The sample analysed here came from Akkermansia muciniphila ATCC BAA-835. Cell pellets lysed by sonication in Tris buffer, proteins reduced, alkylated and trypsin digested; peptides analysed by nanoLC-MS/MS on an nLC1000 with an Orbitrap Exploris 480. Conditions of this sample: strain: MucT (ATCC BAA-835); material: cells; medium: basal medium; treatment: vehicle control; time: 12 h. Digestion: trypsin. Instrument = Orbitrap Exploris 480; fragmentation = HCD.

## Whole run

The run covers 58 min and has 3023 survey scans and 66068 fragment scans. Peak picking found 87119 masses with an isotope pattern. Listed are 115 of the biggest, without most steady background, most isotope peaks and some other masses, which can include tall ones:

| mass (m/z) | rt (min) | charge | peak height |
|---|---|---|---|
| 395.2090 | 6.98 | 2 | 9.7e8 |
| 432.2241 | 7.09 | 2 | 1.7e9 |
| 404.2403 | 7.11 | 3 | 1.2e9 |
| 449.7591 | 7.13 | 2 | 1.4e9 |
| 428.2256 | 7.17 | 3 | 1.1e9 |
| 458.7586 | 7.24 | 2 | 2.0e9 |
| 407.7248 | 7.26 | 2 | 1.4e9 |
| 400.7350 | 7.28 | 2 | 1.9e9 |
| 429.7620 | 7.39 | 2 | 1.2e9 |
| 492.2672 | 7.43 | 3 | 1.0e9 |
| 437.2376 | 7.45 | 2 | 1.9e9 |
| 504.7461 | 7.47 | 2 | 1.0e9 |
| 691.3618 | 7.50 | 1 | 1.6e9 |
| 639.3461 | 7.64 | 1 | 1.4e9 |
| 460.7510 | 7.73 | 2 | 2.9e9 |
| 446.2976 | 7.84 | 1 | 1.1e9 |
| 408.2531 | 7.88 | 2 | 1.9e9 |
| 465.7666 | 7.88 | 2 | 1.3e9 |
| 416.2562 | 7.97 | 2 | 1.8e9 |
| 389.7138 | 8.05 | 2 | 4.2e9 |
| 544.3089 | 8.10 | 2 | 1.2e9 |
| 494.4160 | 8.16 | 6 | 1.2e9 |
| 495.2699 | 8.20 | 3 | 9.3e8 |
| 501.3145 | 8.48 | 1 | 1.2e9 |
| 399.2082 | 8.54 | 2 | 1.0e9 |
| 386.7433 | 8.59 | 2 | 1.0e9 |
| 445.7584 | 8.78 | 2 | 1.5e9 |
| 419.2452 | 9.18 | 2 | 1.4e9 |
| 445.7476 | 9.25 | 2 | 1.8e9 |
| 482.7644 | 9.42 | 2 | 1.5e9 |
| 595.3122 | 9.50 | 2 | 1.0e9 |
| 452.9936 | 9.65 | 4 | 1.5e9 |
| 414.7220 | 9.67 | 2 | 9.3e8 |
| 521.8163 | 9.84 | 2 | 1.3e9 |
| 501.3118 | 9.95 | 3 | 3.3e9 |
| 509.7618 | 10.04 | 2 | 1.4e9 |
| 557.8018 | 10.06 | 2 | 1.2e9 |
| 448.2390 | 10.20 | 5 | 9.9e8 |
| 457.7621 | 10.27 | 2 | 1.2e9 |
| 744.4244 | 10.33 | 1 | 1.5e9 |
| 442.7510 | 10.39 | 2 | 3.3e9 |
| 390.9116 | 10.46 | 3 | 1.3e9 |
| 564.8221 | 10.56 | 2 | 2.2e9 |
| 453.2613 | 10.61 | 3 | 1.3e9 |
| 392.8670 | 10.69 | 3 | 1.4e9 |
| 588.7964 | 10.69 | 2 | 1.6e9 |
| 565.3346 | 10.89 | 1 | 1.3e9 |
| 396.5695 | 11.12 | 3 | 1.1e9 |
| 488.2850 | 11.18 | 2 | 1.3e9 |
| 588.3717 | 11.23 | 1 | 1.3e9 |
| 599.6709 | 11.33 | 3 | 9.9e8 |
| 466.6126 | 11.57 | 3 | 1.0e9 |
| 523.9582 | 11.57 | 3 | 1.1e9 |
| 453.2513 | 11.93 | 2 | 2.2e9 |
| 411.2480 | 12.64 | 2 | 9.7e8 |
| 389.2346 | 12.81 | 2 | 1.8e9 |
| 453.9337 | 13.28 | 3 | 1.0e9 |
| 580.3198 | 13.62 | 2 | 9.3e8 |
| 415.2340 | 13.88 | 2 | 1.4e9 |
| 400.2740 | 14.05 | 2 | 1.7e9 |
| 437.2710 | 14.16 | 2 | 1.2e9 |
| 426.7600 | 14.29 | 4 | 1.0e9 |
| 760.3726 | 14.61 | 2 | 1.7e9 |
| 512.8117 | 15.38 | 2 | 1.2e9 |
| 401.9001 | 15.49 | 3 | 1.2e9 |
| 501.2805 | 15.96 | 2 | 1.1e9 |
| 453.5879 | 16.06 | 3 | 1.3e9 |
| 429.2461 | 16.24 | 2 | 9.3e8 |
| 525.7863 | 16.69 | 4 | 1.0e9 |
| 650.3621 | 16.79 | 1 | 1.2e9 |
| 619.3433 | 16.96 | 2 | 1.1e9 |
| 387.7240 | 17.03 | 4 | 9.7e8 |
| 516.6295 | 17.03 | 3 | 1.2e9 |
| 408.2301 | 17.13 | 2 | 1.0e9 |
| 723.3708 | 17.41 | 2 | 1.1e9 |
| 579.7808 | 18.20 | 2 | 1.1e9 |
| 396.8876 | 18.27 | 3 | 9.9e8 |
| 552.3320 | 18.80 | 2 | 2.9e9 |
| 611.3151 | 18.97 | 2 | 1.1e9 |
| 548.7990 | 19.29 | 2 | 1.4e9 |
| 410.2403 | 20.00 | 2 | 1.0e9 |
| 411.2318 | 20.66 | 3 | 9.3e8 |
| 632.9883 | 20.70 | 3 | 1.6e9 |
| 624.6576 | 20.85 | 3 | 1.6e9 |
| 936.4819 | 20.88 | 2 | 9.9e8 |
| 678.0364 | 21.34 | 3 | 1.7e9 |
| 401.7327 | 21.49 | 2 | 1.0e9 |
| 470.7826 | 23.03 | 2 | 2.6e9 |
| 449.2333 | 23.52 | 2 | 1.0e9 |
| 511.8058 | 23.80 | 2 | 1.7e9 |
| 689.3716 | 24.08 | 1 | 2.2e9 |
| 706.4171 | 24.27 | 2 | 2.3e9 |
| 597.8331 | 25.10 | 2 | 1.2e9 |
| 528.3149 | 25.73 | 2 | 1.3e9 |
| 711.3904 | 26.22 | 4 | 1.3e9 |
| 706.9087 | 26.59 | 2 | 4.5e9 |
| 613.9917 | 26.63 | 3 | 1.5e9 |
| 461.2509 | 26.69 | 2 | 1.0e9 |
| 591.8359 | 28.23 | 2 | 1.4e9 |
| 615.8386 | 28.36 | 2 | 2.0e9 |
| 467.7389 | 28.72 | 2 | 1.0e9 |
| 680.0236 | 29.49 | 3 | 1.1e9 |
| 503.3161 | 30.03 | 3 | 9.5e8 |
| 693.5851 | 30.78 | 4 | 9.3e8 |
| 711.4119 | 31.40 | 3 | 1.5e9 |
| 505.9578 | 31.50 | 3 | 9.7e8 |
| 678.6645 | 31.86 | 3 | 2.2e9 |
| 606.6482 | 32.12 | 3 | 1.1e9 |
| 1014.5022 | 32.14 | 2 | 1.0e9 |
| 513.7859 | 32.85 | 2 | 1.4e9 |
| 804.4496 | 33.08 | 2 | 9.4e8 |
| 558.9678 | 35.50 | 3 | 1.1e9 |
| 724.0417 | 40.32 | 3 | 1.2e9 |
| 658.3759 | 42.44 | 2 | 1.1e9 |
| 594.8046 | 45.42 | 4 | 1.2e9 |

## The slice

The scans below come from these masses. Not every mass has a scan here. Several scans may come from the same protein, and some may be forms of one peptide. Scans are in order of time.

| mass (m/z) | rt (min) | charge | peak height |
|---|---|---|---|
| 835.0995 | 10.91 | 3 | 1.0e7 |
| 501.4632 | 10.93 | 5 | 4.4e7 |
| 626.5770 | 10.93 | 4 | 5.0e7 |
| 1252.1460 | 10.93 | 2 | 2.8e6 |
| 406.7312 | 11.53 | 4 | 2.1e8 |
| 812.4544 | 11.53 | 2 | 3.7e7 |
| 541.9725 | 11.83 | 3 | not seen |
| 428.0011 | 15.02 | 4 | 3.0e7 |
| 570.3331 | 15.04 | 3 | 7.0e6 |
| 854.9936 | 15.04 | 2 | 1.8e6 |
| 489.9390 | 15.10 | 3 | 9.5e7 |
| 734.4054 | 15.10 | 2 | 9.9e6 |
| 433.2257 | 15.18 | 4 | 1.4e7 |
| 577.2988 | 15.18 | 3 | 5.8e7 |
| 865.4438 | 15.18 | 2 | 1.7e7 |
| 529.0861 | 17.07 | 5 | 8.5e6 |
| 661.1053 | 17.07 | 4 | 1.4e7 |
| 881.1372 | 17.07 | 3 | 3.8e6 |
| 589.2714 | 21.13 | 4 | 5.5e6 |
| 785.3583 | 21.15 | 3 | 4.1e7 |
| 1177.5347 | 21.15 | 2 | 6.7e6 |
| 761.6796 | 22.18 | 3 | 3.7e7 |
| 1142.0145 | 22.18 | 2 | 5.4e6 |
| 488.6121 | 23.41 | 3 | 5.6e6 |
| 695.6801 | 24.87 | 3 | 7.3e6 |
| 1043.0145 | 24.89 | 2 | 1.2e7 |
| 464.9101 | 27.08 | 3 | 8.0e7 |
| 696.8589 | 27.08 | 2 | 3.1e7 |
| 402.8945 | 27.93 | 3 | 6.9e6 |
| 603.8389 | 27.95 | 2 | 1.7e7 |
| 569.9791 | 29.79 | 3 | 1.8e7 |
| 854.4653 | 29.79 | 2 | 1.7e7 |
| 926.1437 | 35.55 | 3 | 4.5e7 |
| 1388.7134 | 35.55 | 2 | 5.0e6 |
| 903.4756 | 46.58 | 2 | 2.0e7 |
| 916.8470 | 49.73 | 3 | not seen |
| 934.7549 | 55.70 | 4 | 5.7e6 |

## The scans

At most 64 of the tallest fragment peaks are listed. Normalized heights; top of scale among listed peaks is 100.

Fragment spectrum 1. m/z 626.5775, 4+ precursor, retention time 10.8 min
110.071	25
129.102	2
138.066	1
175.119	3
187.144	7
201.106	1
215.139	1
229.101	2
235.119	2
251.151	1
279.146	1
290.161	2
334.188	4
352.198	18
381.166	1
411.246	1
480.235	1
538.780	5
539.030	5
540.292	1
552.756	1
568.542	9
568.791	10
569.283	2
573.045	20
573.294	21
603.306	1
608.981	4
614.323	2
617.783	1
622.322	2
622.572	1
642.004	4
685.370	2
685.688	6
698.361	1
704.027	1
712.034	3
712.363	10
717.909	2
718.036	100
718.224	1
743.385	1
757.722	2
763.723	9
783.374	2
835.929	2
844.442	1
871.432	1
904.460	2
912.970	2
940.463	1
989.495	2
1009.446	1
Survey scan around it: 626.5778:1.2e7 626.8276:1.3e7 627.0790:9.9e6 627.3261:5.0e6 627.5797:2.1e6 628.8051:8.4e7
Match: TLHPMVHGGLLHRRDNEEHVR, very strong
Source protein: Bifunctional purine biosynthesis protein PurH (purH, B2URE6)
Annotated peaks:
718.036	y18+++
110.071	imm. H
573.294	y19++++ iso1
573.045	y19++++
352.198	b3+
763.723	y19+++
187.144	a2+
685.688	y17+++
538.780	y18++++
539.030	y18++++ iso1
334.188	b3-H2O+
642.004	y16+++
608.981	y15+++
175.119	y1+
783.374	y6+
835.929	y14-NH3++
235.119	int HP
912.970	y15++
229.101	int PM
904.460	y15-NH3++
622.322	p-NH3++++
844.442	y14++
622.572	p-NH3++++ iso1
251.151	int LH
698.361	b18+++
201.106	int PM-CO
215.139	b2+
540.292	y4+
411.246	y3+

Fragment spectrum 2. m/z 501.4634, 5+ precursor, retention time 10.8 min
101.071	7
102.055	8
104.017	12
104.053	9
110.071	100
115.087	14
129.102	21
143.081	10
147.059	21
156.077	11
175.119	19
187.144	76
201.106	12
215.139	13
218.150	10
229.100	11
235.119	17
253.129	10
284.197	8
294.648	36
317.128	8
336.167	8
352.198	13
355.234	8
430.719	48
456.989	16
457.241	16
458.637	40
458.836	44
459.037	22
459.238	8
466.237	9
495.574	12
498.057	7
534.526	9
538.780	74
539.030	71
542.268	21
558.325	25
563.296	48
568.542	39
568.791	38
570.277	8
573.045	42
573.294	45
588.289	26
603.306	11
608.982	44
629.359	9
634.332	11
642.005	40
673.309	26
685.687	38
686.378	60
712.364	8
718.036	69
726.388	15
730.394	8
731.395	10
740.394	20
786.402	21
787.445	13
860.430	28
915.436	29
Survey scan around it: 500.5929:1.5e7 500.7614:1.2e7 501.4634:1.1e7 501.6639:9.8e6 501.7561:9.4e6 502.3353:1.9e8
Same neutral mass as scan 1, in a different charge state and at about the same time. Recurring here: that scan's b2+, b3+, y1+, y15+++, y16+++, y17+++ and y18+++.
Match: TLHPMVHGGLLHRRDNEEHVR, strong
Source protein: Bifunctional purine biosynthesis protein PurH (purH, B2URE6)
Annotated peaks:
110.071	imm. H
187.144	a2+
718.036	y18+++
563.296	y14+++
458.836	y19^5 iso1
608.982	y15+++
642.005	y16+++
458.637	y19^5
685.687	y17+++
459.037	y19^5 iso2
175.119	y1+
352.198	b3+
215.139	b2+
104.053	imm. M
102.055	imm. E
284.197	int GLL
459.238	y19^5 iso3
498.057	p-NH3^5
Probably mixed in: ERQQMLEPHTPH [z=3] - y1+ 156.077, y2+ 253.129, b4+ 542.268, y5+ 588.289, b5+ 673.309, b7+ 915.436

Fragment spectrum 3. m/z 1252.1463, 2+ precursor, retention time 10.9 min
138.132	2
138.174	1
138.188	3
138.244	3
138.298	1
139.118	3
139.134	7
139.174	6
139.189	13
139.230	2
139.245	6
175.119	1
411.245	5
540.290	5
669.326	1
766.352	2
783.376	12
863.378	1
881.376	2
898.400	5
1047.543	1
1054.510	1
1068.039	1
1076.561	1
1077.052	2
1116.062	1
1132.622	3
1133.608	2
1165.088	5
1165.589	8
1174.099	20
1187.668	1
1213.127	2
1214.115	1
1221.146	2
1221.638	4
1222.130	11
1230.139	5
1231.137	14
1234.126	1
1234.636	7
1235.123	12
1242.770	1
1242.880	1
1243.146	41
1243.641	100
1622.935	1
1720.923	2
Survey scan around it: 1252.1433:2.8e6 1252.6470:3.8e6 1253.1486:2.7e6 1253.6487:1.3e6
Same neutral mass as scan 1, in a different charge state and at about the same time. Recurring here: that scan's y1+, y3+, y4+ and y6+.
Match: TLHPMVHGGLLHRRDNEEHVR, strong
Source protein: Bifunctional purine biosynthesis protein PurH (purH, B2URE6)
Annotated peaks:
1243.641	p-NH3++
1243.146	p-H2O++
783.376	y6+
1165.589	b20++ iso1
411.245	y3+
1165.088	b20++
540.290	y4+
898.400	y7+
1720.923	b15+
766.352	y6-NH3+
881.376	y7-NH3+
669.326	y5+
1076.561	y18++
1054.510	y8+
1068.039	y18-NH3++
175.119	y1+

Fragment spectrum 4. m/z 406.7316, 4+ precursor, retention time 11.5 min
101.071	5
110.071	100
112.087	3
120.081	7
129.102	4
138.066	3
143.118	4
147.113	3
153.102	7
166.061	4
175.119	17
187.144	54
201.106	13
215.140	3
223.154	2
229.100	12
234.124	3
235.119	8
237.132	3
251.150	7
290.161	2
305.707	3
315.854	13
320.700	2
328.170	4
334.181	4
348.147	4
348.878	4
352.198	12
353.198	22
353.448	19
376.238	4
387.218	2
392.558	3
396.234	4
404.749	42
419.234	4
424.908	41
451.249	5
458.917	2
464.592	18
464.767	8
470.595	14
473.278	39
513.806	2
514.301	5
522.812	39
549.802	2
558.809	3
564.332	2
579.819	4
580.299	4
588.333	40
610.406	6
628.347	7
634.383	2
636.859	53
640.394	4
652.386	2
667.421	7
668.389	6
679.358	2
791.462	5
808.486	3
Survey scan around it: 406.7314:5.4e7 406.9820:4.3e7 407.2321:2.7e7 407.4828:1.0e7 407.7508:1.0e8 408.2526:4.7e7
Compared with scan 2, this peptide measures about 879.38 Da lighter. Shared peaks include that scan's b2+, b3+ and y1+. Shifted by that mass, divided by the ion's charge: that scan's y15+++ to 315.854 (y8+++ here), y16+++ to 348.878 (y9+++ here), y17+++ to 392.558 (y10+++ here), y18+++ to 424.908 (y11+++ here).
Match: TLHPMVHGGLLHRR, very strong
Source protein: Bifunctional purine biosynthesis protein PurH (purH, B2URE6)
Annotated peaks:
110.071	imm. H
187.144	a2+
636.859	y11++
404.749	y7++
424.908	y11+++
588.333	y10++
522.812	y9++
473.278	y8++
353.198	y12++++
353.448	y12++++ iso1
175.119	y1+
470.595	y12+++
315.854	y8+++
201.106	int PM-CO
229.100	int PM
352.198	b3+
464.767	y8-NH3++
235.119	int HP
251.150	int LH
628.347	y11-NH3++
514.301	y9-NH3++
791.462	y7-NH3+
451.249	y3-NH3+
348.878	y9+++
579.819	y10-NH3++
376.238	y6++
396.234	y7-NH3++
328.170	int PMV
215.140	b2+
392.558	y10+++
808.486	y7+
237.132	int VH
112.087	imm. R-NH3
223.154	int LH-CO
564.332	y4-NH3+
679.358	b6+

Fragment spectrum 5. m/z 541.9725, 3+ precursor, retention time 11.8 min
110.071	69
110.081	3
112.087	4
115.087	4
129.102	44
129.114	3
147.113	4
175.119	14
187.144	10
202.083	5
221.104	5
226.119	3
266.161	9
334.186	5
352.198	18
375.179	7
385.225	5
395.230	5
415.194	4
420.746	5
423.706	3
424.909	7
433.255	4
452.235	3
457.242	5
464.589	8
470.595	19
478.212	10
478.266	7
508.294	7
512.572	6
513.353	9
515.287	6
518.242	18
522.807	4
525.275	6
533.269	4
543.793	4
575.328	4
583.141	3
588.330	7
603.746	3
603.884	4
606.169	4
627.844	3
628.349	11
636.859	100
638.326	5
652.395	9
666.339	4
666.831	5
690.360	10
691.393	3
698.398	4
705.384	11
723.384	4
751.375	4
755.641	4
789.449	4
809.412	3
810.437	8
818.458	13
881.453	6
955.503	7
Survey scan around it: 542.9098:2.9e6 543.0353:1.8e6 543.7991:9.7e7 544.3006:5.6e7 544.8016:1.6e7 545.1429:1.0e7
The same neutral mass as scan 4, in a different charge state and at about the same time. The peaks in common include scan 4's b3+, y1+, y9++, y10++, y11++, y11+++ and y12+++.
Match: TLHPMVHGGLLHRR, strong
Source protein: Bifunctional purine biosynthesis protein PurH (purH, B2URE6)
Annotated peaks:
636.859	y11++
110.071	imm. H
470.595	y12+++
352.198	b3+
175.119	y1+
628.349	y11-NH3++
705.384	y12++
187.144	a2+
588.330	y10++
424.909	y11+++
334.186	b3-H2O+
112.087	imm. R-NH3
522.807	y9++
129.114	imm. R

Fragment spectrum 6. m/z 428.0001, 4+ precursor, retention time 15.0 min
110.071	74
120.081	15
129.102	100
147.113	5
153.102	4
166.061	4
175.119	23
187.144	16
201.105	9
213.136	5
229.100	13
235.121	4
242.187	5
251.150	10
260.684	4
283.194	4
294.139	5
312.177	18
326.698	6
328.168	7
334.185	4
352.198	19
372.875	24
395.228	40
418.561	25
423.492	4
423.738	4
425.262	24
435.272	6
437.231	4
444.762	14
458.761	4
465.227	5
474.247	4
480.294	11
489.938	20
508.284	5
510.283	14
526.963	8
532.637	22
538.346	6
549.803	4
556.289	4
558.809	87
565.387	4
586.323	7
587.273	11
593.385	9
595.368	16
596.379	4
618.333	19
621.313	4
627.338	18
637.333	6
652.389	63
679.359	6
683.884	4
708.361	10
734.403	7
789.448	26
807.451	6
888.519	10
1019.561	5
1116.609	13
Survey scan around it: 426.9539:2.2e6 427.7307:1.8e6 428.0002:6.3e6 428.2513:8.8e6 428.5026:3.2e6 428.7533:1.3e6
Match: LKTLHPMVHGGLLHR, very strong
Source protein: Bifunctional purine biosynthesis protein PurH (purH, B2URE6)
Annotated peaks:
558.809	y10++
110.071	imm. H
652.389	y6+
395.228	y7++
789.448	y7+
418.561	y11+++
425.262	y3+
372.875	y10+++
175.119	y1+
532.637	y14+++
489.938	y13+++
352.198	int TLH
312.177	y2+
627.338	y11++
595.368	y5+
444.762	y8++
510.283	y9++
1116.609	y10+
229.100	int PM
480.294	int KTLH
888.519	y8+
251.150	int LH
201.105	int PM-CO
586.323	b11++
328.168	int PMV
734.403	y13++
326.698	y6++
538.346	y4+
465.227	int HPMV
1019.561	y9+
213.136	y3++
242.187	b2+
235.121	int HP
683.884	y12++

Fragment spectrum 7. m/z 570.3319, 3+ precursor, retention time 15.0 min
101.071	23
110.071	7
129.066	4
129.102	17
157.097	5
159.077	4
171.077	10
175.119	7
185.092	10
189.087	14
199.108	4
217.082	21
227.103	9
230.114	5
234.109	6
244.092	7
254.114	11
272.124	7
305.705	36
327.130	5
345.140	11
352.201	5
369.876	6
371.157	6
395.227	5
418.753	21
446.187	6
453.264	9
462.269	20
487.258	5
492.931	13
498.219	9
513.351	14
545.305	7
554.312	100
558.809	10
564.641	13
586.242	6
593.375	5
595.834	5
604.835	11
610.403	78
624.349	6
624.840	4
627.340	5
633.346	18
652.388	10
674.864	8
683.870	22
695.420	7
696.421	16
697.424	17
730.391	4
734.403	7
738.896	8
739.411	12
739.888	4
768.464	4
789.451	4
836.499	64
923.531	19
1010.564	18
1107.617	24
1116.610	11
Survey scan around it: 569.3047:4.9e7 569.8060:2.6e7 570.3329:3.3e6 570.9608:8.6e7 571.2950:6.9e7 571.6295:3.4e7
Same neutral mass as scan 6, in a different charge state and at about the same time. Shared peaks include that scan's y1+, y6+, y7+, y7++, y10+, y10++, y11++ and y13++.
Match: LKTLHPMVHGGLLHR, strong
Source protein: Bifunctional purine biosynthesis protein PurH (purH, B2URE6)
Annotated peaks:
1116.610	y10+
652.388	y6+
558.809	y10++
734.403	y13++
110.071	imm. H
175.119	y1+
627.340	y11++
593.375	b5+
395.227	y7++
789.451	y7+
Probably mixed in: TDQTGTPSSPEPPKLR [z=3] - b2+ 217.082, b3+ 345.140, b4+ 446.187, y4+ 513.351, y5+ 610.403, y7+ 836.499, y8+ 923.531, y9+ 1010.564, y10+ 1107.617

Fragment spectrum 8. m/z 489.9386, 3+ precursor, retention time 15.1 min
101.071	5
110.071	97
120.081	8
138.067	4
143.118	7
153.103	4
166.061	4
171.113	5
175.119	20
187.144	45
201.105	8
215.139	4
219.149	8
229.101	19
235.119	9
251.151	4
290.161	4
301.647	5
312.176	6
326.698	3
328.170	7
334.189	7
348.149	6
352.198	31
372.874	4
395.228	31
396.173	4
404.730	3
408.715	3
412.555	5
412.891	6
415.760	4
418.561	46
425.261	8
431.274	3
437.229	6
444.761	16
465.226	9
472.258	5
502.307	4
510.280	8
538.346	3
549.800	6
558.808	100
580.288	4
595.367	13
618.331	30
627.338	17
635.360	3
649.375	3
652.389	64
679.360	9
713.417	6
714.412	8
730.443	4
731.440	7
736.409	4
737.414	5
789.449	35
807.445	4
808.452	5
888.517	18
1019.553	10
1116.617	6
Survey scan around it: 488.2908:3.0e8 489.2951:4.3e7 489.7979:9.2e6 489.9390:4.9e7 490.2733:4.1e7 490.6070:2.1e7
Against scan 5, the neutral mass is about 156.10 Da lighter. The peaks in common include that scan's b3+ and y1+. Shifted by that mass, divided by the ion's charge: scan 5's y9++ to 444.761 (y8++ here), y10++ to 510.280 (y9++ here), y11++ to 558.808 (y10++ here), y11+++ to 372.874 (y10+++ here), y12++ to 627.338 (y11++ here).
Match: TLHPMVHGGLLHR, very strong
Source protein: Bifunctional purine biosynthesis protein PurH (purH, B2URE6)
Annotated peaks:
558.808	y10++
110.071	imm. H
652.389	y6+
418.561	y11+++
187.144	a2+
789.449	y7+
395.228	y7++
352.198	b3+
175.119	y1+
229.101	int PM
888.517	y8+
627.338	y11++
444.761	y8++
595.367	y5+
1019.553	y9+
465.226	int HPMV
235.119	int HP
679.360	b6+
510.280	y9++
425.261	y3+
201.105	int PM-CO
328.170	int PMV
334.189	b3-H2O+
312.176	y2+
1116.617	y10+
580.288	b5+
372.874	y10+++
251.151	int LH
215.139	b2+
538.346	y4+
408.715	b7++
326.698	y6++
635.360	y6-NH3+
Probably mixed in: GLASFAGAKR [z=2] - b2+ 171.113, y4+ 431.274, y5+ 502.307, y6+ 649.375, y7+ 736.409, y8+ 807.445

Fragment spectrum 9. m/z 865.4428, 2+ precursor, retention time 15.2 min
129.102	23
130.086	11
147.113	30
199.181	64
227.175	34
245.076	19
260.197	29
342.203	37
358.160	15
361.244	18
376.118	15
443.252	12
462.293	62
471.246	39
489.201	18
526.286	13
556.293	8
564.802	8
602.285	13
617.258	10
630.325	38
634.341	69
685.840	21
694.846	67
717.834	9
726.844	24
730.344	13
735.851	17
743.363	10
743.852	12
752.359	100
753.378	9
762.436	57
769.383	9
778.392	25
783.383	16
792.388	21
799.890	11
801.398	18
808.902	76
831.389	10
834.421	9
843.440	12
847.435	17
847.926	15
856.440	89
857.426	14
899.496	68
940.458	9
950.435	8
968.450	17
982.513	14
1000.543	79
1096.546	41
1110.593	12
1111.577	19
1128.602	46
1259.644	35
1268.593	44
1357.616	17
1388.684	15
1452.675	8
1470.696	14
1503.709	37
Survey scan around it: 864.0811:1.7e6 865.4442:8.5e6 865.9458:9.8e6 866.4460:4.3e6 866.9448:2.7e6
Match: ILDEMQTHKGDTTLK, very strong
Source protein: Bifunctional purine biosynthesis protein PurH (purH, B2URE6)
Annotated peaks:
752.359	y13++
856.440	p-H2O++
1000.543	y9+
808.902	y14++
634.341	y6+
899.496	y8+
694.846	y12++
199.181	a2+
462.293	y4+
762.436	y7+
1128.602	y10+
1268.593	b11+
1096.546	b9+
471.246	b4+
630.325	y11++
1503.709	y13+
342.203	b3+
1259.644	y11+
227.175	b2+
147.113	y1+
260.197	y2+
726.844	b13-H2O++
129.102	y1-H2O+
685.840	y12-H2O++
792.388	b14++
245.076	int DE
1111.577	y10-NH3+
361.244	y3+
489.201	int LDEM
735.851	b13++
968.450	b8+
783.383	b14-H2O++
358.160	int LDE
1388.684	y12+
376.118	int DEM
1470.696	b13+
602.285	b5+
730.344	b6+
443.252	a4+
743.852	y13-NH3++
1110.593	y10-H2O+
130.086	y1-NH3+
799.890	y14-H2O++
831.389	b7+
940.458	a8+
1452.675	b13-H2O+
950.435	b8-H2O+
556.293	y10-NH3++
564.802	y10++

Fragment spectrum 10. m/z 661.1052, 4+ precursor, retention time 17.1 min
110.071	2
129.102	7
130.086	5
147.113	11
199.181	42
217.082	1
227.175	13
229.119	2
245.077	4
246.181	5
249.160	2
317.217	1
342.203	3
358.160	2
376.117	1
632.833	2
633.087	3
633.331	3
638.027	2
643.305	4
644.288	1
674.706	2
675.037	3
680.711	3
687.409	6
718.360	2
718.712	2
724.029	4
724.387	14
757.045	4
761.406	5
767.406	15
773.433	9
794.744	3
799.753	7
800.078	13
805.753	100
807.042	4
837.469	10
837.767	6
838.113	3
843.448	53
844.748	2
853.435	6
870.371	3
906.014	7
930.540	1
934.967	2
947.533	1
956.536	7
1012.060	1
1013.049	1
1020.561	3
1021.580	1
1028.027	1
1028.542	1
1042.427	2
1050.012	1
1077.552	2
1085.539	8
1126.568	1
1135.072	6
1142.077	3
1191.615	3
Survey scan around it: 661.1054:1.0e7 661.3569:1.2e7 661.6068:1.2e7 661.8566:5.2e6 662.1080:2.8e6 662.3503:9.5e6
Relative to scan 9, this peptide measures about 911.52 Da heavier. Recurring here: that scan's b2+, b3+ and y1+. Moved by the same mass, divided by the ion's charge: that scan's y10++ to 1020.561 (y18++ here).
Match: ILDEMQTHKGDTTLKTRENLAVK, very strong
Source protein: Bifunctional purine biosynthesis protein PurH (purH, B2URE6)
Annotated peaks:
805.753	y21+++
843.448	y22+++
199.181	a2+
767.406	y20+++
724.387	y19+++
227.175	b2+
147.113	y1+
837.469	y15++
773.433	y14++
956.536	y17++
906.014	y16++
129.102	y1-H2O+
687.409	y12++
130.086	y1-NH3+
246.181	y2+
245.077	int DE
1142.077	y20-NH3++
1020.561	y18++
342.203	b3+
680.711	y18+++
633.087	y22++++ iso1
638.027	y17+++
358.160	int LDE
110.071	imm. H
229.119	int LD
632.833	y22++++
317.217	y3+
376.117	int DEM
930.540	y8+
217.082	int DT
1012.060	y18-NH3++
947.533	y17-H2O++

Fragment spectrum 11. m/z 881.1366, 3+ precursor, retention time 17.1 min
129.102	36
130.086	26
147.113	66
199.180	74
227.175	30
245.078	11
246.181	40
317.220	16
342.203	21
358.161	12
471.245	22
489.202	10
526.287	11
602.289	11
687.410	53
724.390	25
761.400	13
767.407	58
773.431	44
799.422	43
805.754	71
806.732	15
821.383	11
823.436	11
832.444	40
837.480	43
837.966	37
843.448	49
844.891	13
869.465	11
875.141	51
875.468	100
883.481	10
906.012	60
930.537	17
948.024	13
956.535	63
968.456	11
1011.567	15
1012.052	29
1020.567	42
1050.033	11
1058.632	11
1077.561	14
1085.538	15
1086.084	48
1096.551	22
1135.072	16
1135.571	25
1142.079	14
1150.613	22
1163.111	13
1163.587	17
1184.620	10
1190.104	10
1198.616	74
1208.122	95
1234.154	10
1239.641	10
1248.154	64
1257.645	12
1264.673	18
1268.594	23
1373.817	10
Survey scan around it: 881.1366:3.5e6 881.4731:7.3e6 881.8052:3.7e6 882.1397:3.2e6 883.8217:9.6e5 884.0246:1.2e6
Same neutral mass as scan 10, at another charge and at about the same time. Shared peaks include that scan's y14++, y15++, y16++, y17++, y18++, y20+++, y21+++ and y22+++.
Match: ILDEMQTHKGDTTLKTRENLAVK, very strong
Source protein: Bifunctional purine biosynthesis protein PurH (purH, B2URE6)
Annotated peaks:
875.468	p-NH3+++
1208.122	y21++
1198.616	b21++
199.180	a2+
805.754	y21+++
147.113	y1+
1248.154	b22++
956.535	y17++
906.012	y16++
767.407	y20+++
687.410	y12++
875.141	p-H2O+++
843.448	y22+++
1086.084	y19++
773.431	y14++
837.480	y15++
1020.567	y18++
246.181	y2+
129.102	y1-H2O+
227.175	b2+
1012.052	y18-NH3++
130.086	y1-NH3+
1135.571	b10-H2O+
1268.594	b11+
1096.551	b9+
1150.613	y20++
471.245	b4+
342.203	b3+
1264.673	y22++
930.537	y8+
317.220	y3+
1011.567	y18-H2O++
1077.561	y19-NH3++
1142.079	y20-NH3++
1163.111	b20++
948.024	y17-NH3++
358.161	int LDE
245.078	int DE
602.289	b5+
968.456	b8+
1058.632	y9+
489.202	int LDEM
1190.104	b21-NH3++
1239.641	b22-NH3++
1373.817	y12+

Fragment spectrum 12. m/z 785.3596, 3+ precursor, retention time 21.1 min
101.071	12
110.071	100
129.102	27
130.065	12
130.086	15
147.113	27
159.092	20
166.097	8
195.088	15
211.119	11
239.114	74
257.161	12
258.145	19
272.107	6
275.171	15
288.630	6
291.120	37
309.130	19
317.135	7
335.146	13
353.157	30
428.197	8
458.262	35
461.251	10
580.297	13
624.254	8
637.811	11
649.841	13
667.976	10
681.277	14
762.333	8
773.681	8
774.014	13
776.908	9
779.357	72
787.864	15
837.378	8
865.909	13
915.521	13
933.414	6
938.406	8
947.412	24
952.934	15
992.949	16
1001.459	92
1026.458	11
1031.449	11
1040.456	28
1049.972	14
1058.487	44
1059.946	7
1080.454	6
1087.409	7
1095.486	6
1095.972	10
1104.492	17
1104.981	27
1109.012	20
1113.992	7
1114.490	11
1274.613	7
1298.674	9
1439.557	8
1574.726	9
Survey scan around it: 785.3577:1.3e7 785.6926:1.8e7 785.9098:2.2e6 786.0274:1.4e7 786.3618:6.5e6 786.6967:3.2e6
Match: HTNPC[+71.0371]GVGQDDEDLRNAWQK, strong
Source protein: Bifunctional purine biosynthesis protein PurH (purH, B2URE6)
Annotated peaks:
110.071	imm. H
1001.459	y17++
239.114	b2+
779.357	p-H2O+++
1058.487	y18++
458.262	y7++
353.157	b3+
1040.456	b18++
147.113	y1+
129.102	y1-H2O+
947.412	b17++
1109.012	y19++
159.092	imm. W
258.145	y2-NH3+
992.949	y17-NH3++
130.086	y1-NH3+
275.171	y2+
787.864	y13++
952.934	y16++
681.277	b6+
1049.972	y18-NH3++
580.297	y9++
865.909	y15++
915.521	y7+
335.146	b3-H2O+
257.161	y2-H2O+
101.071	imm. Q
637.811	y10++
1031.449	b18-H2O++
211.119	a2+
1095.972	b19-NH3++
667.976	y17+++
461.251	y3+
1574.726	y13+
428.197	int PC[+71.0371]GV
938.406	b17-H2O++
1439.557	b13+
624.254	b5+
762.333	b7-H2O+
1274.613	y10+
272.107	int PC[+71.0371]
1080.454	b10+

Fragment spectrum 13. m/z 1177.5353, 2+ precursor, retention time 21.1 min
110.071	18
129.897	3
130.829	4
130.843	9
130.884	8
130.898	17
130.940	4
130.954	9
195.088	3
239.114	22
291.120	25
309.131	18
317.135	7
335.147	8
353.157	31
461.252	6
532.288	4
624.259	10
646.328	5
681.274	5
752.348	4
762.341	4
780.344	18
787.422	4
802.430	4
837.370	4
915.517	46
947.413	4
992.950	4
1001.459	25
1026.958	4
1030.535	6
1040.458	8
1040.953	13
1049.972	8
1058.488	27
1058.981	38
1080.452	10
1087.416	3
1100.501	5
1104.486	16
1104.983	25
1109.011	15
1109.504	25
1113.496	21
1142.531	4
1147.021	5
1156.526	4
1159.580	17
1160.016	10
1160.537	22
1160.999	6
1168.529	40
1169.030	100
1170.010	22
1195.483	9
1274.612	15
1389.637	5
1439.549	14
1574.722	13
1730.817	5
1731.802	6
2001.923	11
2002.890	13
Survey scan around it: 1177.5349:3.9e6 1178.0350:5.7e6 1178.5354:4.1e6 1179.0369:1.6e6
Same neutral mass as scan 12, in a different charge state and at about the same time. Recurring here: scan 12's b18++, y3+, y7+, y10+, y13+, y17++, y18++ and y19++.
Match: HTNPC[+71.0371]GVGQDDEDLRNAWQK, moderate
Source protein: Bifunctional purine biosynthesis protein PurH (purH, B2URE6), if the peptide is right
Annotated peaks:
1169.030	p-NH3++
915.517	y7+
1168.529	p-H2O++
1058.981	y18++ iso1
353.157	b3+
1058.488	y18++
1109.504	y19++ iso1
1001.459	y17++
1104.983	b19++ iso1
239.114	b2+
780.344	b7+
110.071	imm. H
1159.580	y9+
1104.486	b19++
1109.011	y19++
1274.612	y10+
1439.549	b13+
1574.722	y13+
1040.953	b18++ iso1
2001.923	y17+
1080.452	b10+
624.259	b5+
1195.483	b11+
1040.458	b18++
335.147	b3-H2O+
1049.972	y18-NH3++
461.252	y3+
1030.535	y8+
646.328	y5+
681.274	b6+
1389.637	y11+
1100.501	y19-NH3++
1730.817	y15+
752.348	a7+
992.950	y17-NH3++
802.430	y6+
532.288	y4+
762.341	b7-H2O+
837.370	b8+
947.413	b17++

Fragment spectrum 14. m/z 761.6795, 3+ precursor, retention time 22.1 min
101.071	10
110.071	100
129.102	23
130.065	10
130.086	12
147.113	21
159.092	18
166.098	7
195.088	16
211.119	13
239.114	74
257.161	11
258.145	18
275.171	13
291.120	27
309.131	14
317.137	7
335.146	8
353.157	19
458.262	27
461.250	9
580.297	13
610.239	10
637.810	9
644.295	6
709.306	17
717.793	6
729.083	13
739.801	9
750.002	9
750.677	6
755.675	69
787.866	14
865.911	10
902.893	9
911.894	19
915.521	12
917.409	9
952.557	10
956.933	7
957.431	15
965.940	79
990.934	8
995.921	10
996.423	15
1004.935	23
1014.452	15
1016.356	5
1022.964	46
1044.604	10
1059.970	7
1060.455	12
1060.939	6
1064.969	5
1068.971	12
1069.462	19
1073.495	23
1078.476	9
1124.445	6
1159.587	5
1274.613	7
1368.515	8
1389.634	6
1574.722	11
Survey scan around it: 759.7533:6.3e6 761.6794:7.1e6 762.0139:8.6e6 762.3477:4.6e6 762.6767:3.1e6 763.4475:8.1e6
Compared with scan 12, this peptide measures about 71.04 Da lighter. The peaks in common include scan 12's y7+, y7++, y9++, y10+, y10++, y13+, y13++ and y15++. Moved by the same mass, divided by the ion's charge: scan 12's b6+ to 610.239, b13+ to 1368.515, b17++ to 911.894, b18++ to 1004.935, y16++ to 917.409.
Match: HTNPCGVGQDDEDLRNAWQK, very strong
Source protein: Bifunctional purine biosynthesis protein PurH (purH, B2URE6)
Annotated peaks:
110.071	imm. H
965.940	y17++
239.114	b2+
755.675	p-H2O+++
1022.964	y18++
458.262	y7++
129.102	y1-H2O+
1004.935	b18++
1073.495	y19++
147.113	y1+
911.894	b17++
353.157	b3+
258.145	y2-NH3+
159.092	imm. W
709.306	b7+
1014.452	y18-NH3++
957.431	y17-NH3++
996.423	b18-NH3++
787.866	y13++
275.171	y2+
580.297	y9++
211.119	a2+
130.086	y1-NH3+
915.521	y7+
1068.971	b19++
1060.455	b19-NH3++
257.161	y2-H2O+
1574.722	y13+
610.239	b6+
865.911	y15++
995.921	b18-H2O++
101.071	imm. Q
461.250	y3+
902.893	b17-H2O++
637.810	y10++
917.409	y16++
335.146	b3-H2O+
1368.515	b13+
956.933	y17-H2O++
1274.613	y10+
1389.634	y11+
1124.445	b11+
644.295	y17+++
1064.969	y19-NH3++
1159.587	y9+

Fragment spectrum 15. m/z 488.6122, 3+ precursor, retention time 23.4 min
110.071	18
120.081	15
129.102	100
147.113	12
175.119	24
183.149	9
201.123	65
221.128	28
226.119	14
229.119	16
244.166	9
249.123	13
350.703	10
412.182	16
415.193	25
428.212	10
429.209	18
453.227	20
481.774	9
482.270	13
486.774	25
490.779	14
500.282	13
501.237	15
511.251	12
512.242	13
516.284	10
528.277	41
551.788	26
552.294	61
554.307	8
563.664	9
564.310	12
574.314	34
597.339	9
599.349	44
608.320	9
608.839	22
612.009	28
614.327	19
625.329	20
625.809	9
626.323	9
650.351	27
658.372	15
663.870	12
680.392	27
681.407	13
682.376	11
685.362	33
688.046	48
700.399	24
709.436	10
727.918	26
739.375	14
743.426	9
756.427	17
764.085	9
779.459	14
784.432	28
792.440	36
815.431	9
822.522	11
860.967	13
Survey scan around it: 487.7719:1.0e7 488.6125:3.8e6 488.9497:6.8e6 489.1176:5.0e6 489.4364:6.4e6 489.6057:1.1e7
Match: TRENLAVKVFMR, very strong
Source protein: Bifunctional purine biosynthesis protein PurH (purH, B2URE6)
Annotated peaks:
552.294	y4+
685.362	b6+
784.432	b7+
680.392	y5+
175.119	y1+
453.227	y3+
614.327	b5+
501.237	b4+
120.081	imm. F
779.459	y6+

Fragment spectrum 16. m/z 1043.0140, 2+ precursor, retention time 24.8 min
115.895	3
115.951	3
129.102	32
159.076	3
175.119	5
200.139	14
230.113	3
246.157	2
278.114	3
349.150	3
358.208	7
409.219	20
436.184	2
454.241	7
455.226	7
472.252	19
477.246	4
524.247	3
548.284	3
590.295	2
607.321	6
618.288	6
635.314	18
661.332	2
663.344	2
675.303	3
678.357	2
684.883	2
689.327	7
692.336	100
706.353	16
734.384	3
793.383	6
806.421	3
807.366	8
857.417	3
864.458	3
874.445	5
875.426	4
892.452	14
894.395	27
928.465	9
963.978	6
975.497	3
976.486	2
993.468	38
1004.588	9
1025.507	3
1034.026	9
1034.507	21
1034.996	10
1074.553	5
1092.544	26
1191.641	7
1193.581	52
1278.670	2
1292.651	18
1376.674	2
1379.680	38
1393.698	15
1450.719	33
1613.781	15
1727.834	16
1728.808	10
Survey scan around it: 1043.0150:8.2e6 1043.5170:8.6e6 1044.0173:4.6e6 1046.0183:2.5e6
Match: SAAKNYASVTVVSDPADYAR, very strong
Source protein: Bifunctional purine biosynthesis protein PurH (purH, B2URE6)
Annotated peaks:
692.336	y6+
1193.581	y11+
993.468	y9+
1379.680	y13+
1450.719	y14+
894.395	y8+
1092.544	y10+
1034.507	p-NH3++
409.219	y3+
472.252	b5+
635.314	b6+
1292.651	y12+
706.353	b7+
1727.834	y16+
1613.781	y15+
1393.698	b14+
200.139	int AK
892.452	b9+
928.465	y17++
807.366	y7+
358.208	b4+
454.241	b5-H2O+
455.226	b5-NH3+
1191.641	b12+
689.327	b7-NH3+
963.978	y18++
607.321	a6+
793.383	b8+
618.288	b6-NH3+
874.445	b9-H2O+
1074.553	b11-H2O+
175.119	y1+
477.246	int AKNY
875.426	b9-NH3+
864.458	a9+
159.076	b2+
230.113	b3+
975.497	b10-H2O+
278.114	int NY
524.247	y4+
349.150	int NYA
675.303	y6-NH3+
678.357	a7+
1376.674	b14-NH3+
976.486	b10-NH3+
436.184	int NYAS
246.157	y2+
1278.670	b13+

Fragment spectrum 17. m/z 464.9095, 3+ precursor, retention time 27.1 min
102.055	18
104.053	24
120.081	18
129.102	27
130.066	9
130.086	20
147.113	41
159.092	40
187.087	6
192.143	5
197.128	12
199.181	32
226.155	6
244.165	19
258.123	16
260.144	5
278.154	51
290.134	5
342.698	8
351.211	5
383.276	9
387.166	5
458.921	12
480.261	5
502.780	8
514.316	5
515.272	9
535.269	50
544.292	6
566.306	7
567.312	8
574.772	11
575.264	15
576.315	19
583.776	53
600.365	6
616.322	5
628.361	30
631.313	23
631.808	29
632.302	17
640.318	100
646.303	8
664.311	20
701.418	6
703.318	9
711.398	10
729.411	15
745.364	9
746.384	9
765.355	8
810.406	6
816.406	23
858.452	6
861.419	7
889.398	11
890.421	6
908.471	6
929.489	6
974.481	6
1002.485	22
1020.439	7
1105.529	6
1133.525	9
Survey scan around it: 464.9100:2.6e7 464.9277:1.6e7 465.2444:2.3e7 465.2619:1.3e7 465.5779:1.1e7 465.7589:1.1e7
Match: IIRMNTEAWMK, very strong
Source protein: Bifunctional purine biosynthesis protein PurH (purH, B2URE6)
Annotated peaks:
640.318	y10++
583.776	y9++
278.154	y2+
535.269	y4+
147.113	y1+
159.092	imm. W
199.181	a2+
628.361	b5+
631.808	y10-NH3++
129.102	y1-H2O+
104.053	imm. M
631.313	y10-H2O++
664.311	y5+
130.086	y1-NH3+
102.055	imm. E
258.123	int AW
575.264	y9-NH3++
729.411	b6+
574.772	y9-H2O++
711.398	b6-H2O+
383.276	b3+
515.272	int IRMN
646.303	y5-H2O+
765.355	y6+
929.489	b8+
858.452	b7+
600.365	a5+
514.316	b4+
260.144	y2-H2O+
387.166	int EAW
192.143	b3++

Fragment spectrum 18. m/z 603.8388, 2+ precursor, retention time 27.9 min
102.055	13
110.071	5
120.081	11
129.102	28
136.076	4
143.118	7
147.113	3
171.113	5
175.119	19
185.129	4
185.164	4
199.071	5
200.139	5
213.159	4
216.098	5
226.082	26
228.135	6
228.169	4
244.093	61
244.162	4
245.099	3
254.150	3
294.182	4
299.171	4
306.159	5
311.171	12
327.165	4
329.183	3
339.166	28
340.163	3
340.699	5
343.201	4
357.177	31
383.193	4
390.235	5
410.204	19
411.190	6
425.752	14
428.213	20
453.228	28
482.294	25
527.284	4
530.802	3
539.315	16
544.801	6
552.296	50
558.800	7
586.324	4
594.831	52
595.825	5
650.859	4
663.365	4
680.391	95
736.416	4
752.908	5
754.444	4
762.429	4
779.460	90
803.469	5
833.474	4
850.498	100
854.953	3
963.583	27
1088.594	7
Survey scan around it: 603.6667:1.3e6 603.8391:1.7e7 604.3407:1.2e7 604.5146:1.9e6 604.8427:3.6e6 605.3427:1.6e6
Relative to scan 15, this peptide measures about 257.15 Da lighter. Recurring here: scan 15's y1+, y3+, y4+, y5+ and y6+. Shifted by that mass: that scan's b4+ to 244.093 (b2+ here), b5+ to 357.177 (b3+ here), b6+ to 428.213 (b4+ here), b7+ to 527.284 (b5+ here).
Match: ENLAVKVFMR, very strong
Source protein: Bifunctional purine biosynthesis protein PurH (purH, B2URE6)
Annotated peaks:
850.498	y7+
680.391	y5+
779.460	y6+
244.093	b2+
594.831	p-H2O++
552.296	y4+
357.177	b3+
339.166	b3-H2O+
453.228	y3+
963.583	y8+
226.082	b2-H2O+
482.294	y8++
428.213	b4+
410.204	b4-H2O+
175.119	y1+
539.315	y9++
425.752	y7++
102.055	a1+
120.081	imm. F
143.118	int AV-CO
411.190	b4-NH3+
228.135	int NL
216.098	a2+
171.113	int AV
306.159	y2+
200.139	int NL-CO
390.235	y6++
340.699	y5++
299.171	int NLA
527.284	b5+
663.365	y5-NH3+
762.429	y6-NH3+
833.474	y7-NH3+
754.444	b7+
185.129	int LA
228.169	int VK
530.802	y9-NH3++
329.183	a3+

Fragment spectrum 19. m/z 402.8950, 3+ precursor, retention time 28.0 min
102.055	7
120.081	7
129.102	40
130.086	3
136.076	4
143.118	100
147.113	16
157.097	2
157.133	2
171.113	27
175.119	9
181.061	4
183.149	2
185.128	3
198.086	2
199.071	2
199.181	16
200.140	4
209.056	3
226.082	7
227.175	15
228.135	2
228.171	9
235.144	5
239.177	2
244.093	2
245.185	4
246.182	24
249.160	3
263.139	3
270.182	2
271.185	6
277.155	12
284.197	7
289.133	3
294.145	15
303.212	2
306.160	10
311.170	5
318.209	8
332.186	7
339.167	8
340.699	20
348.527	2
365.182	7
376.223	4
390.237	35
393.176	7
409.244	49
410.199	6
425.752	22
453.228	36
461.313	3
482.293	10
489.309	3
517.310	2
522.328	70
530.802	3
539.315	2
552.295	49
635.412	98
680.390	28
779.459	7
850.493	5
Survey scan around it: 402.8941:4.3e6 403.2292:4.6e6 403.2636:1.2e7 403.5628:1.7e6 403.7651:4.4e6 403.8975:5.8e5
Same neutral mass as scan 18, in a different charge state and at about the same time. Shared peaks include that scan's y5+, y5++, y6+, y6++, y7+, y7++, y8++ and y9++.
Match: ENLAVKVFMR, very strong
Source protein: Bifunctional purine biosynthesis protein PurH (purH, B2URE6)
Annotated peaks:
552.295	y4+
453.228	y3+
390.237	y6++
680.390	y5+
425.752	y7++
340.699	y5++
482.293	y8++
306.160	y2+
175.119	y1+
339.167	b3-H2O+
226.082	b2-H2O+
102.055	a1+
120.081	imm. F
779.459	y6+
332.186	y5-NH3++
410.199	b4-H2O+
850.493	y7+
530.802	y9-NH3++
289.133	y2-NH3+
539.315	y9++
244.093	b2+
Probably mixed in: GLIIYVK [z=2] - y1+ 147.113, b2+ 171.113, y2+ 246.182, b3+ 284.197, y3+ 409.244, y4+ 522.328, y5+ 635.412

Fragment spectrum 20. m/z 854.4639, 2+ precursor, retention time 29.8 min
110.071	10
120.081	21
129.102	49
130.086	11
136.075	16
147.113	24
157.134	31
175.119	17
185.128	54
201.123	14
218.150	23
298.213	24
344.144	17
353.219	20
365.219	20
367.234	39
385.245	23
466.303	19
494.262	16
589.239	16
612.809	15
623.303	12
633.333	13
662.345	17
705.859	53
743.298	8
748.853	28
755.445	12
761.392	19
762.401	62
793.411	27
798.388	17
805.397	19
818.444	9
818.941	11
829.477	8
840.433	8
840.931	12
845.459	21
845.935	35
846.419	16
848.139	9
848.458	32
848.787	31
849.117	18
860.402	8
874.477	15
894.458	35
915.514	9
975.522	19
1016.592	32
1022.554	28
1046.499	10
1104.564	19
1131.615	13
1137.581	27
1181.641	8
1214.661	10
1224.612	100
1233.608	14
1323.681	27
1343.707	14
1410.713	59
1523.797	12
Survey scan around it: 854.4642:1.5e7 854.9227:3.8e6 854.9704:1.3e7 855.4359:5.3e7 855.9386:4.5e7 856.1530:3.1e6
Match: ALISVSDKTGLEEFAK, very strong
Source protein: Bifunctional purine biosynthesis protein PurH (purH, B2URE6)
Annotated peaks:
1224.612	y11+
762.401	y14++
1410.713	y13+
185.128	b2+
705.859	y13++
129.102	y1-H2O+
367.234	b4-H2O+
894.458	y8+
157.134	a2+
1022.554	y9+
793.411	y7+
1323.681	y12+
1137.581	y10+
298.213	b3+
147.113	y1+
218.150	y2+
385.245	b4+
120.081	imm. F
845.459	p-H2O++
365.219	y3+
466.303	b5-H2O+
662.345	y12++
494.262	y4+
612.809	y11++
1343.707	b13+
201.123	y2-NH3+
1523.797	y14+
623.303	y5+
818.941	y15++
130.086	y1-NH3+
1214.661	b12+
915.514	b9+

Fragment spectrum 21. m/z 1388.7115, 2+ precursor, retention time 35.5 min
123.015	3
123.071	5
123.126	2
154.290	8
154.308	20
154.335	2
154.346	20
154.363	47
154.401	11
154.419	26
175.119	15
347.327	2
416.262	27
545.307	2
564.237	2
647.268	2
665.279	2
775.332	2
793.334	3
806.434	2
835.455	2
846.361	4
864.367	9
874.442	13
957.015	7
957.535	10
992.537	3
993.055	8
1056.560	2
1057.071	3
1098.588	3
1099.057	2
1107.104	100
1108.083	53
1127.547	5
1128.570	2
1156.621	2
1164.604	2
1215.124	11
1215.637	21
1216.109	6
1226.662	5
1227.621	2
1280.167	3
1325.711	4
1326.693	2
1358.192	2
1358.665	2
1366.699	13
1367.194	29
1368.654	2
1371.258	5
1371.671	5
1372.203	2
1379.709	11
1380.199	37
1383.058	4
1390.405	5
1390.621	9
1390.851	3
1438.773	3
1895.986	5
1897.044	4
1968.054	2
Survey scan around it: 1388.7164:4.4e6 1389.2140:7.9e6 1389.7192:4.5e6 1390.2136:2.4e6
Match: AFETDTQAPFGGVIVVNRPMTEGLAR, strong
Source protein: Bifunctional purine biosynthesis protein PurH (purH, B2URE6)
Annotated peaks:
1107.104	y21++
1380.199	p-NH3++
416.262	y4+
175.119	y1+
874.442	y8+
1379.709	p-H2O++
1215.124	y23++
864.367	b8+
957.015	y18++
1895.986	y18-NH3+
1127.547	y10-NH3+
1325.711	y12-NH3+
846.361	b8-H2O+
1098.588	y21-NH3++
992.537	y19++
1057.071	y20++ iso1
1438.773	y13-NH3+
793.334	b7+
775.332	b7-H2O+
665.279	b6+
1164.604	y22++
1056.560	y20++
564.237	b5+
647.268	b6-H2O+
545.307	y5+

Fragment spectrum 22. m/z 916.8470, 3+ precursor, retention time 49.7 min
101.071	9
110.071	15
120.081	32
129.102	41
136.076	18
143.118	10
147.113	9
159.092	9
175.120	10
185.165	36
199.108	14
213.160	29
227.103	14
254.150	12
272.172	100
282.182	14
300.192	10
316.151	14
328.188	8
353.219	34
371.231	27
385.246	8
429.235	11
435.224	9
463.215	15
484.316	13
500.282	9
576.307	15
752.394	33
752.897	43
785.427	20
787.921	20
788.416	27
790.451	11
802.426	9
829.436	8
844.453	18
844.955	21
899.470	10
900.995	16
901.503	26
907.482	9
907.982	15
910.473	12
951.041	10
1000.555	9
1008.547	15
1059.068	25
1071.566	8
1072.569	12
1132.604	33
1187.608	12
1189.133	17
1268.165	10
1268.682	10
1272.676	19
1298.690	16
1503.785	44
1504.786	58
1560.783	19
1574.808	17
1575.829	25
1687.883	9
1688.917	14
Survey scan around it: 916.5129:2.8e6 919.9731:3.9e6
Match: VLSAIFTDVIIAPEYDAEARAILQK isolated at M+2, weak; VLSAIFTDVIIAPEYDAEARALLQK isolated at M+2, weak; VLSAIFTDVIIAPEYDAEARAILQ[+0.9840]K isolated at M+1, very weak
Source protein: Bifunctional purine biosynthesis protein PurH (purH, B2URE6)
Annotated peaks, taking the likeliest candidate:
1504.786	y13+ iso1
1503.785	y13+
752.897	y13++ iso1
129.102	y1-H2O+
185.165	a2+
353.219	b4-H2O+
752.394	y13++
120.081	imm. F
213.160	b2+
371.231	b4+
788.416	y14++ iso1
901.503	y16++ iso1
844.955	y15++ iso1
787.921	y14++
136.076	imm. Y
844.453	y15++
1574.808	y14+
900.995	y16++
316.151	int TDV
282.182	b3-H2O+
484.316	b5+
429.235	int TDVI
300.192	b3+
1687.883	y15+
101.071	imm. Q
147.113	y1+
328.188	int DVI
385.246	int LSAI
829.436	b8-H2O+

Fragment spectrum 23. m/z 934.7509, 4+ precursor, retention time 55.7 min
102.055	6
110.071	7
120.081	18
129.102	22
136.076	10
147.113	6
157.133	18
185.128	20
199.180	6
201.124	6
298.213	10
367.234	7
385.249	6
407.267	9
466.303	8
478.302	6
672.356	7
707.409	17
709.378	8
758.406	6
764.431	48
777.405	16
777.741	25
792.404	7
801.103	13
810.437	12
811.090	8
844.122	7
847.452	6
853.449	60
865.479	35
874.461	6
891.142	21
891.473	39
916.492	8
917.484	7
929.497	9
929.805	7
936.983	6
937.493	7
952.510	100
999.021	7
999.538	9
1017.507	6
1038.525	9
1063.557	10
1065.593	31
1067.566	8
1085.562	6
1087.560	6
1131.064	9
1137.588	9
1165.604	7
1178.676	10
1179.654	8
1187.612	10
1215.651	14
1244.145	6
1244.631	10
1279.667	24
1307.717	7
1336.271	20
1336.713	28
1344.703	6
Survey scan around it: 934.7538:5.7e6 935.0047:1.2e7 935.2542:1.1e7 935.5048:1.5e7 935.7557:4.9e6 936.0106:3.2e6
Against scan 20, this peptide measures about 2028.06 Da heavier. Recurring here: scan 20's b2+, b3+, b4+ and y1+.
Match: ALISVSDKTGLEEFAKGLHEFGVELISTGGTAAFLK, very strong
Source protein: Bifunctional purine biosynthesis protein PurH (purH, B2URE6)
Annotated peaks:
952.510	y10+
853.449	b24+++
764.431	y8+
891.473	b25+++ iso1
865.479	y9+
1065.593	y11+
777.741	b22+++ iso1
1279.667	b24++
129.102	y1-H2O+
891.142	b25+++
185.128	b2+
157.133	a2+
120.081	imm. F
707.409	y7+
777.405	b22+++
810.437	b23+++
1063.557	b20++
1178.676	y12+
298.213	b3+
407.267	y3+
466.303	b5-H2O+
709.378	b20+++
1165.604	b22++
367.234	b4-H2O+
1307.717	y13+
672.356	b13++
110.071	imm. H
201.124	int IS
758.406	b21+++
147.113	y1+
385.249	b4+
102.055	imm. E
478.302	y4+

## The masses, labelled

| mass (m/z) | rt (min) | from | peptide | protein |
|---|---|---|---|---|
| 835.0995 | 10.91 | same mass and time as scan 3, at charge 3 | TLHPMVHGGLLHRRDNEEHVR | purH |
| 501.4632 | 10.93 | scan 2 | TLHPMVHGGLLHRRDNEEHVR | purH |
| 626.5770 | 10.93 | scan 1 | TLHPMVHGGLLHRRDNEEHVR | purH |
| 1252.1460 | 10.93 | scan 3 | TLHPMVHGGLLHRRDNEEHVR | purH |
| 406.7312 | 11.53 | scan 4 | TLHPMVHGGLLHRR | purH |
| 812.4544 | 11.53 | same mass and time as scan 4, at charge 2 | TLHPMVHGGLLHRR | purH |
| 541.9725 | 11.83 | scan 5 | TLHPMVHGGLLHRR | purH |
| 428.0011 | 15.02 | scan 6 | LKTLHPMVHGGLLHR | purH |
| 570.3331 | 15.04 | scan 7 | LKTLHPMVHGGLLHR | purH |
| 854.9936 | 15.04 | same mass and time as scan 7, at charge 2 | LKTLHPMVHGGLLHR | purH |
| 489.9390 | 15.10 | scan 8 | TLHPMVHGGLLHR | purH |
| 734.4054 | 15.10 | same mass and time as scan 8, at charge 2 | TLHPMVHGGLLHR | purH |
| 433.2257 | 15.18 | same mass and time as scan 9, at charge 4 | ILDEMQTHKGDTTLK | purH |
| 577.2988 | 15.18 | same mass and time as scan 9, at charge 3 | ILDEMQTHKGDTTLK | purH |
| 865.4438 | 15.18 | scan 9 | ILDEMQTHKGDTTLK | purH |
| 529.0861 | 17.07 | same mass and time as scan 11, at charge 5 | ILDEMQTHKGDTTLKTRENLAVK | purH |
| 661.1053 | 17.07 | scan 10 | ILDEMQTHKGDTTLKTRENLAVK | purH |
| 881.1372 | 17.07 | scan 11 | ILDEMQTHKGDTTLKTRENLAVK | purH |
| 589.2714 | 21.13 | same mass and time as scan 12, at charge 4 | HTNPC[+71.0371]GVGQDDEDLRNAWQK | purH |
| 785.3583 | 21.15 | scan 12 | HTNPC[+71.0371]GVGQDDEDLRNAWQK | purH |
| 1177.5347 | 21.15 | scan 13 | HTNPC[+71.0371]GVGQDDEDLRNAWQK (uncertain) | purH, if the peptide is right |
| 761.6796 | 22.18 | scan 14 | HTNPCGVGQDDEDLRNAWQK | purH |
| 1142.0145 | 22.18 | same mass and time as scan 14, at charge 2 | HTNPCGVGQDDEDLRNAWQK | purH |
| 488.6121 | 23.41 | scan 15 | TRENLAVKVFMR | purH |
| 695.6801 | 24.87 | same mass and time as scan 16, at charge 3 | SAAKNYASVTVVSDPADYAR | purH |
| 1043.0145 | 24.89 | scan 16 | SAAKNYASVTVVSDPADYAR | purH |
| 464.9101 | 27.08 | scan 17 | IIRMNTEAWMK | purH |
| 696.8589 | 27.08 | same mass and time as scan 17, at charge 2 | IIRMNTEAWMK | purH |
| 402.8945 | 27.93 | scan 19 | ENLAVKVFMR | purH |
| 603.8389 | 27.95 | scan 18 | ENLAVKVFMR | purH |
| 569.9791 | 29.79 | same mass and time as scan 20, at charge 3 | ALISVSDKTGLEEFAK | purH |
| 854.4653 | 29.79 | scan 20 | ALISVSDKTGLEEFAK | purH |
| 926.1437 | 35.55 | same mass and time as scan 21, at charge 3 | AFETDTQAPFGGVIVVNRPMTEGLAR | purH |
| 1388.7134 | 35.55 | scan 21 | AFETDTQAPFGGVIVVNRPMTEGLAR | purH |
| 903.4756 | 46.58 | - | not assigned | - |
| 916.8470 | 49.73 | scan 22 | VLSAIFTDVIIAPEYDAEARAILQK isolated at M+2 (I or L uncertain) | purH |
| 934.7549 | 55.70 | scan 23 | ALISVSDKTGLEEFAKGLHEFGVELISTGGTAAFLK | purH |

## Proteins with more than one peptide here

- Scans 1, 2, 3, 4, 5, 6, 7, 8, 9, 10, 11, 12, 14, 15, 16, 17, 18, 19, 20, 21, 22 and 23: 15 peptides of Bifunctional purine biosynthesis protein PurH (purH, B2URE6). These scans cover residues 6-41, 64-86, 134-180, 270-340 and 346-356 of its 515 residues. Scan 13 may belong here too.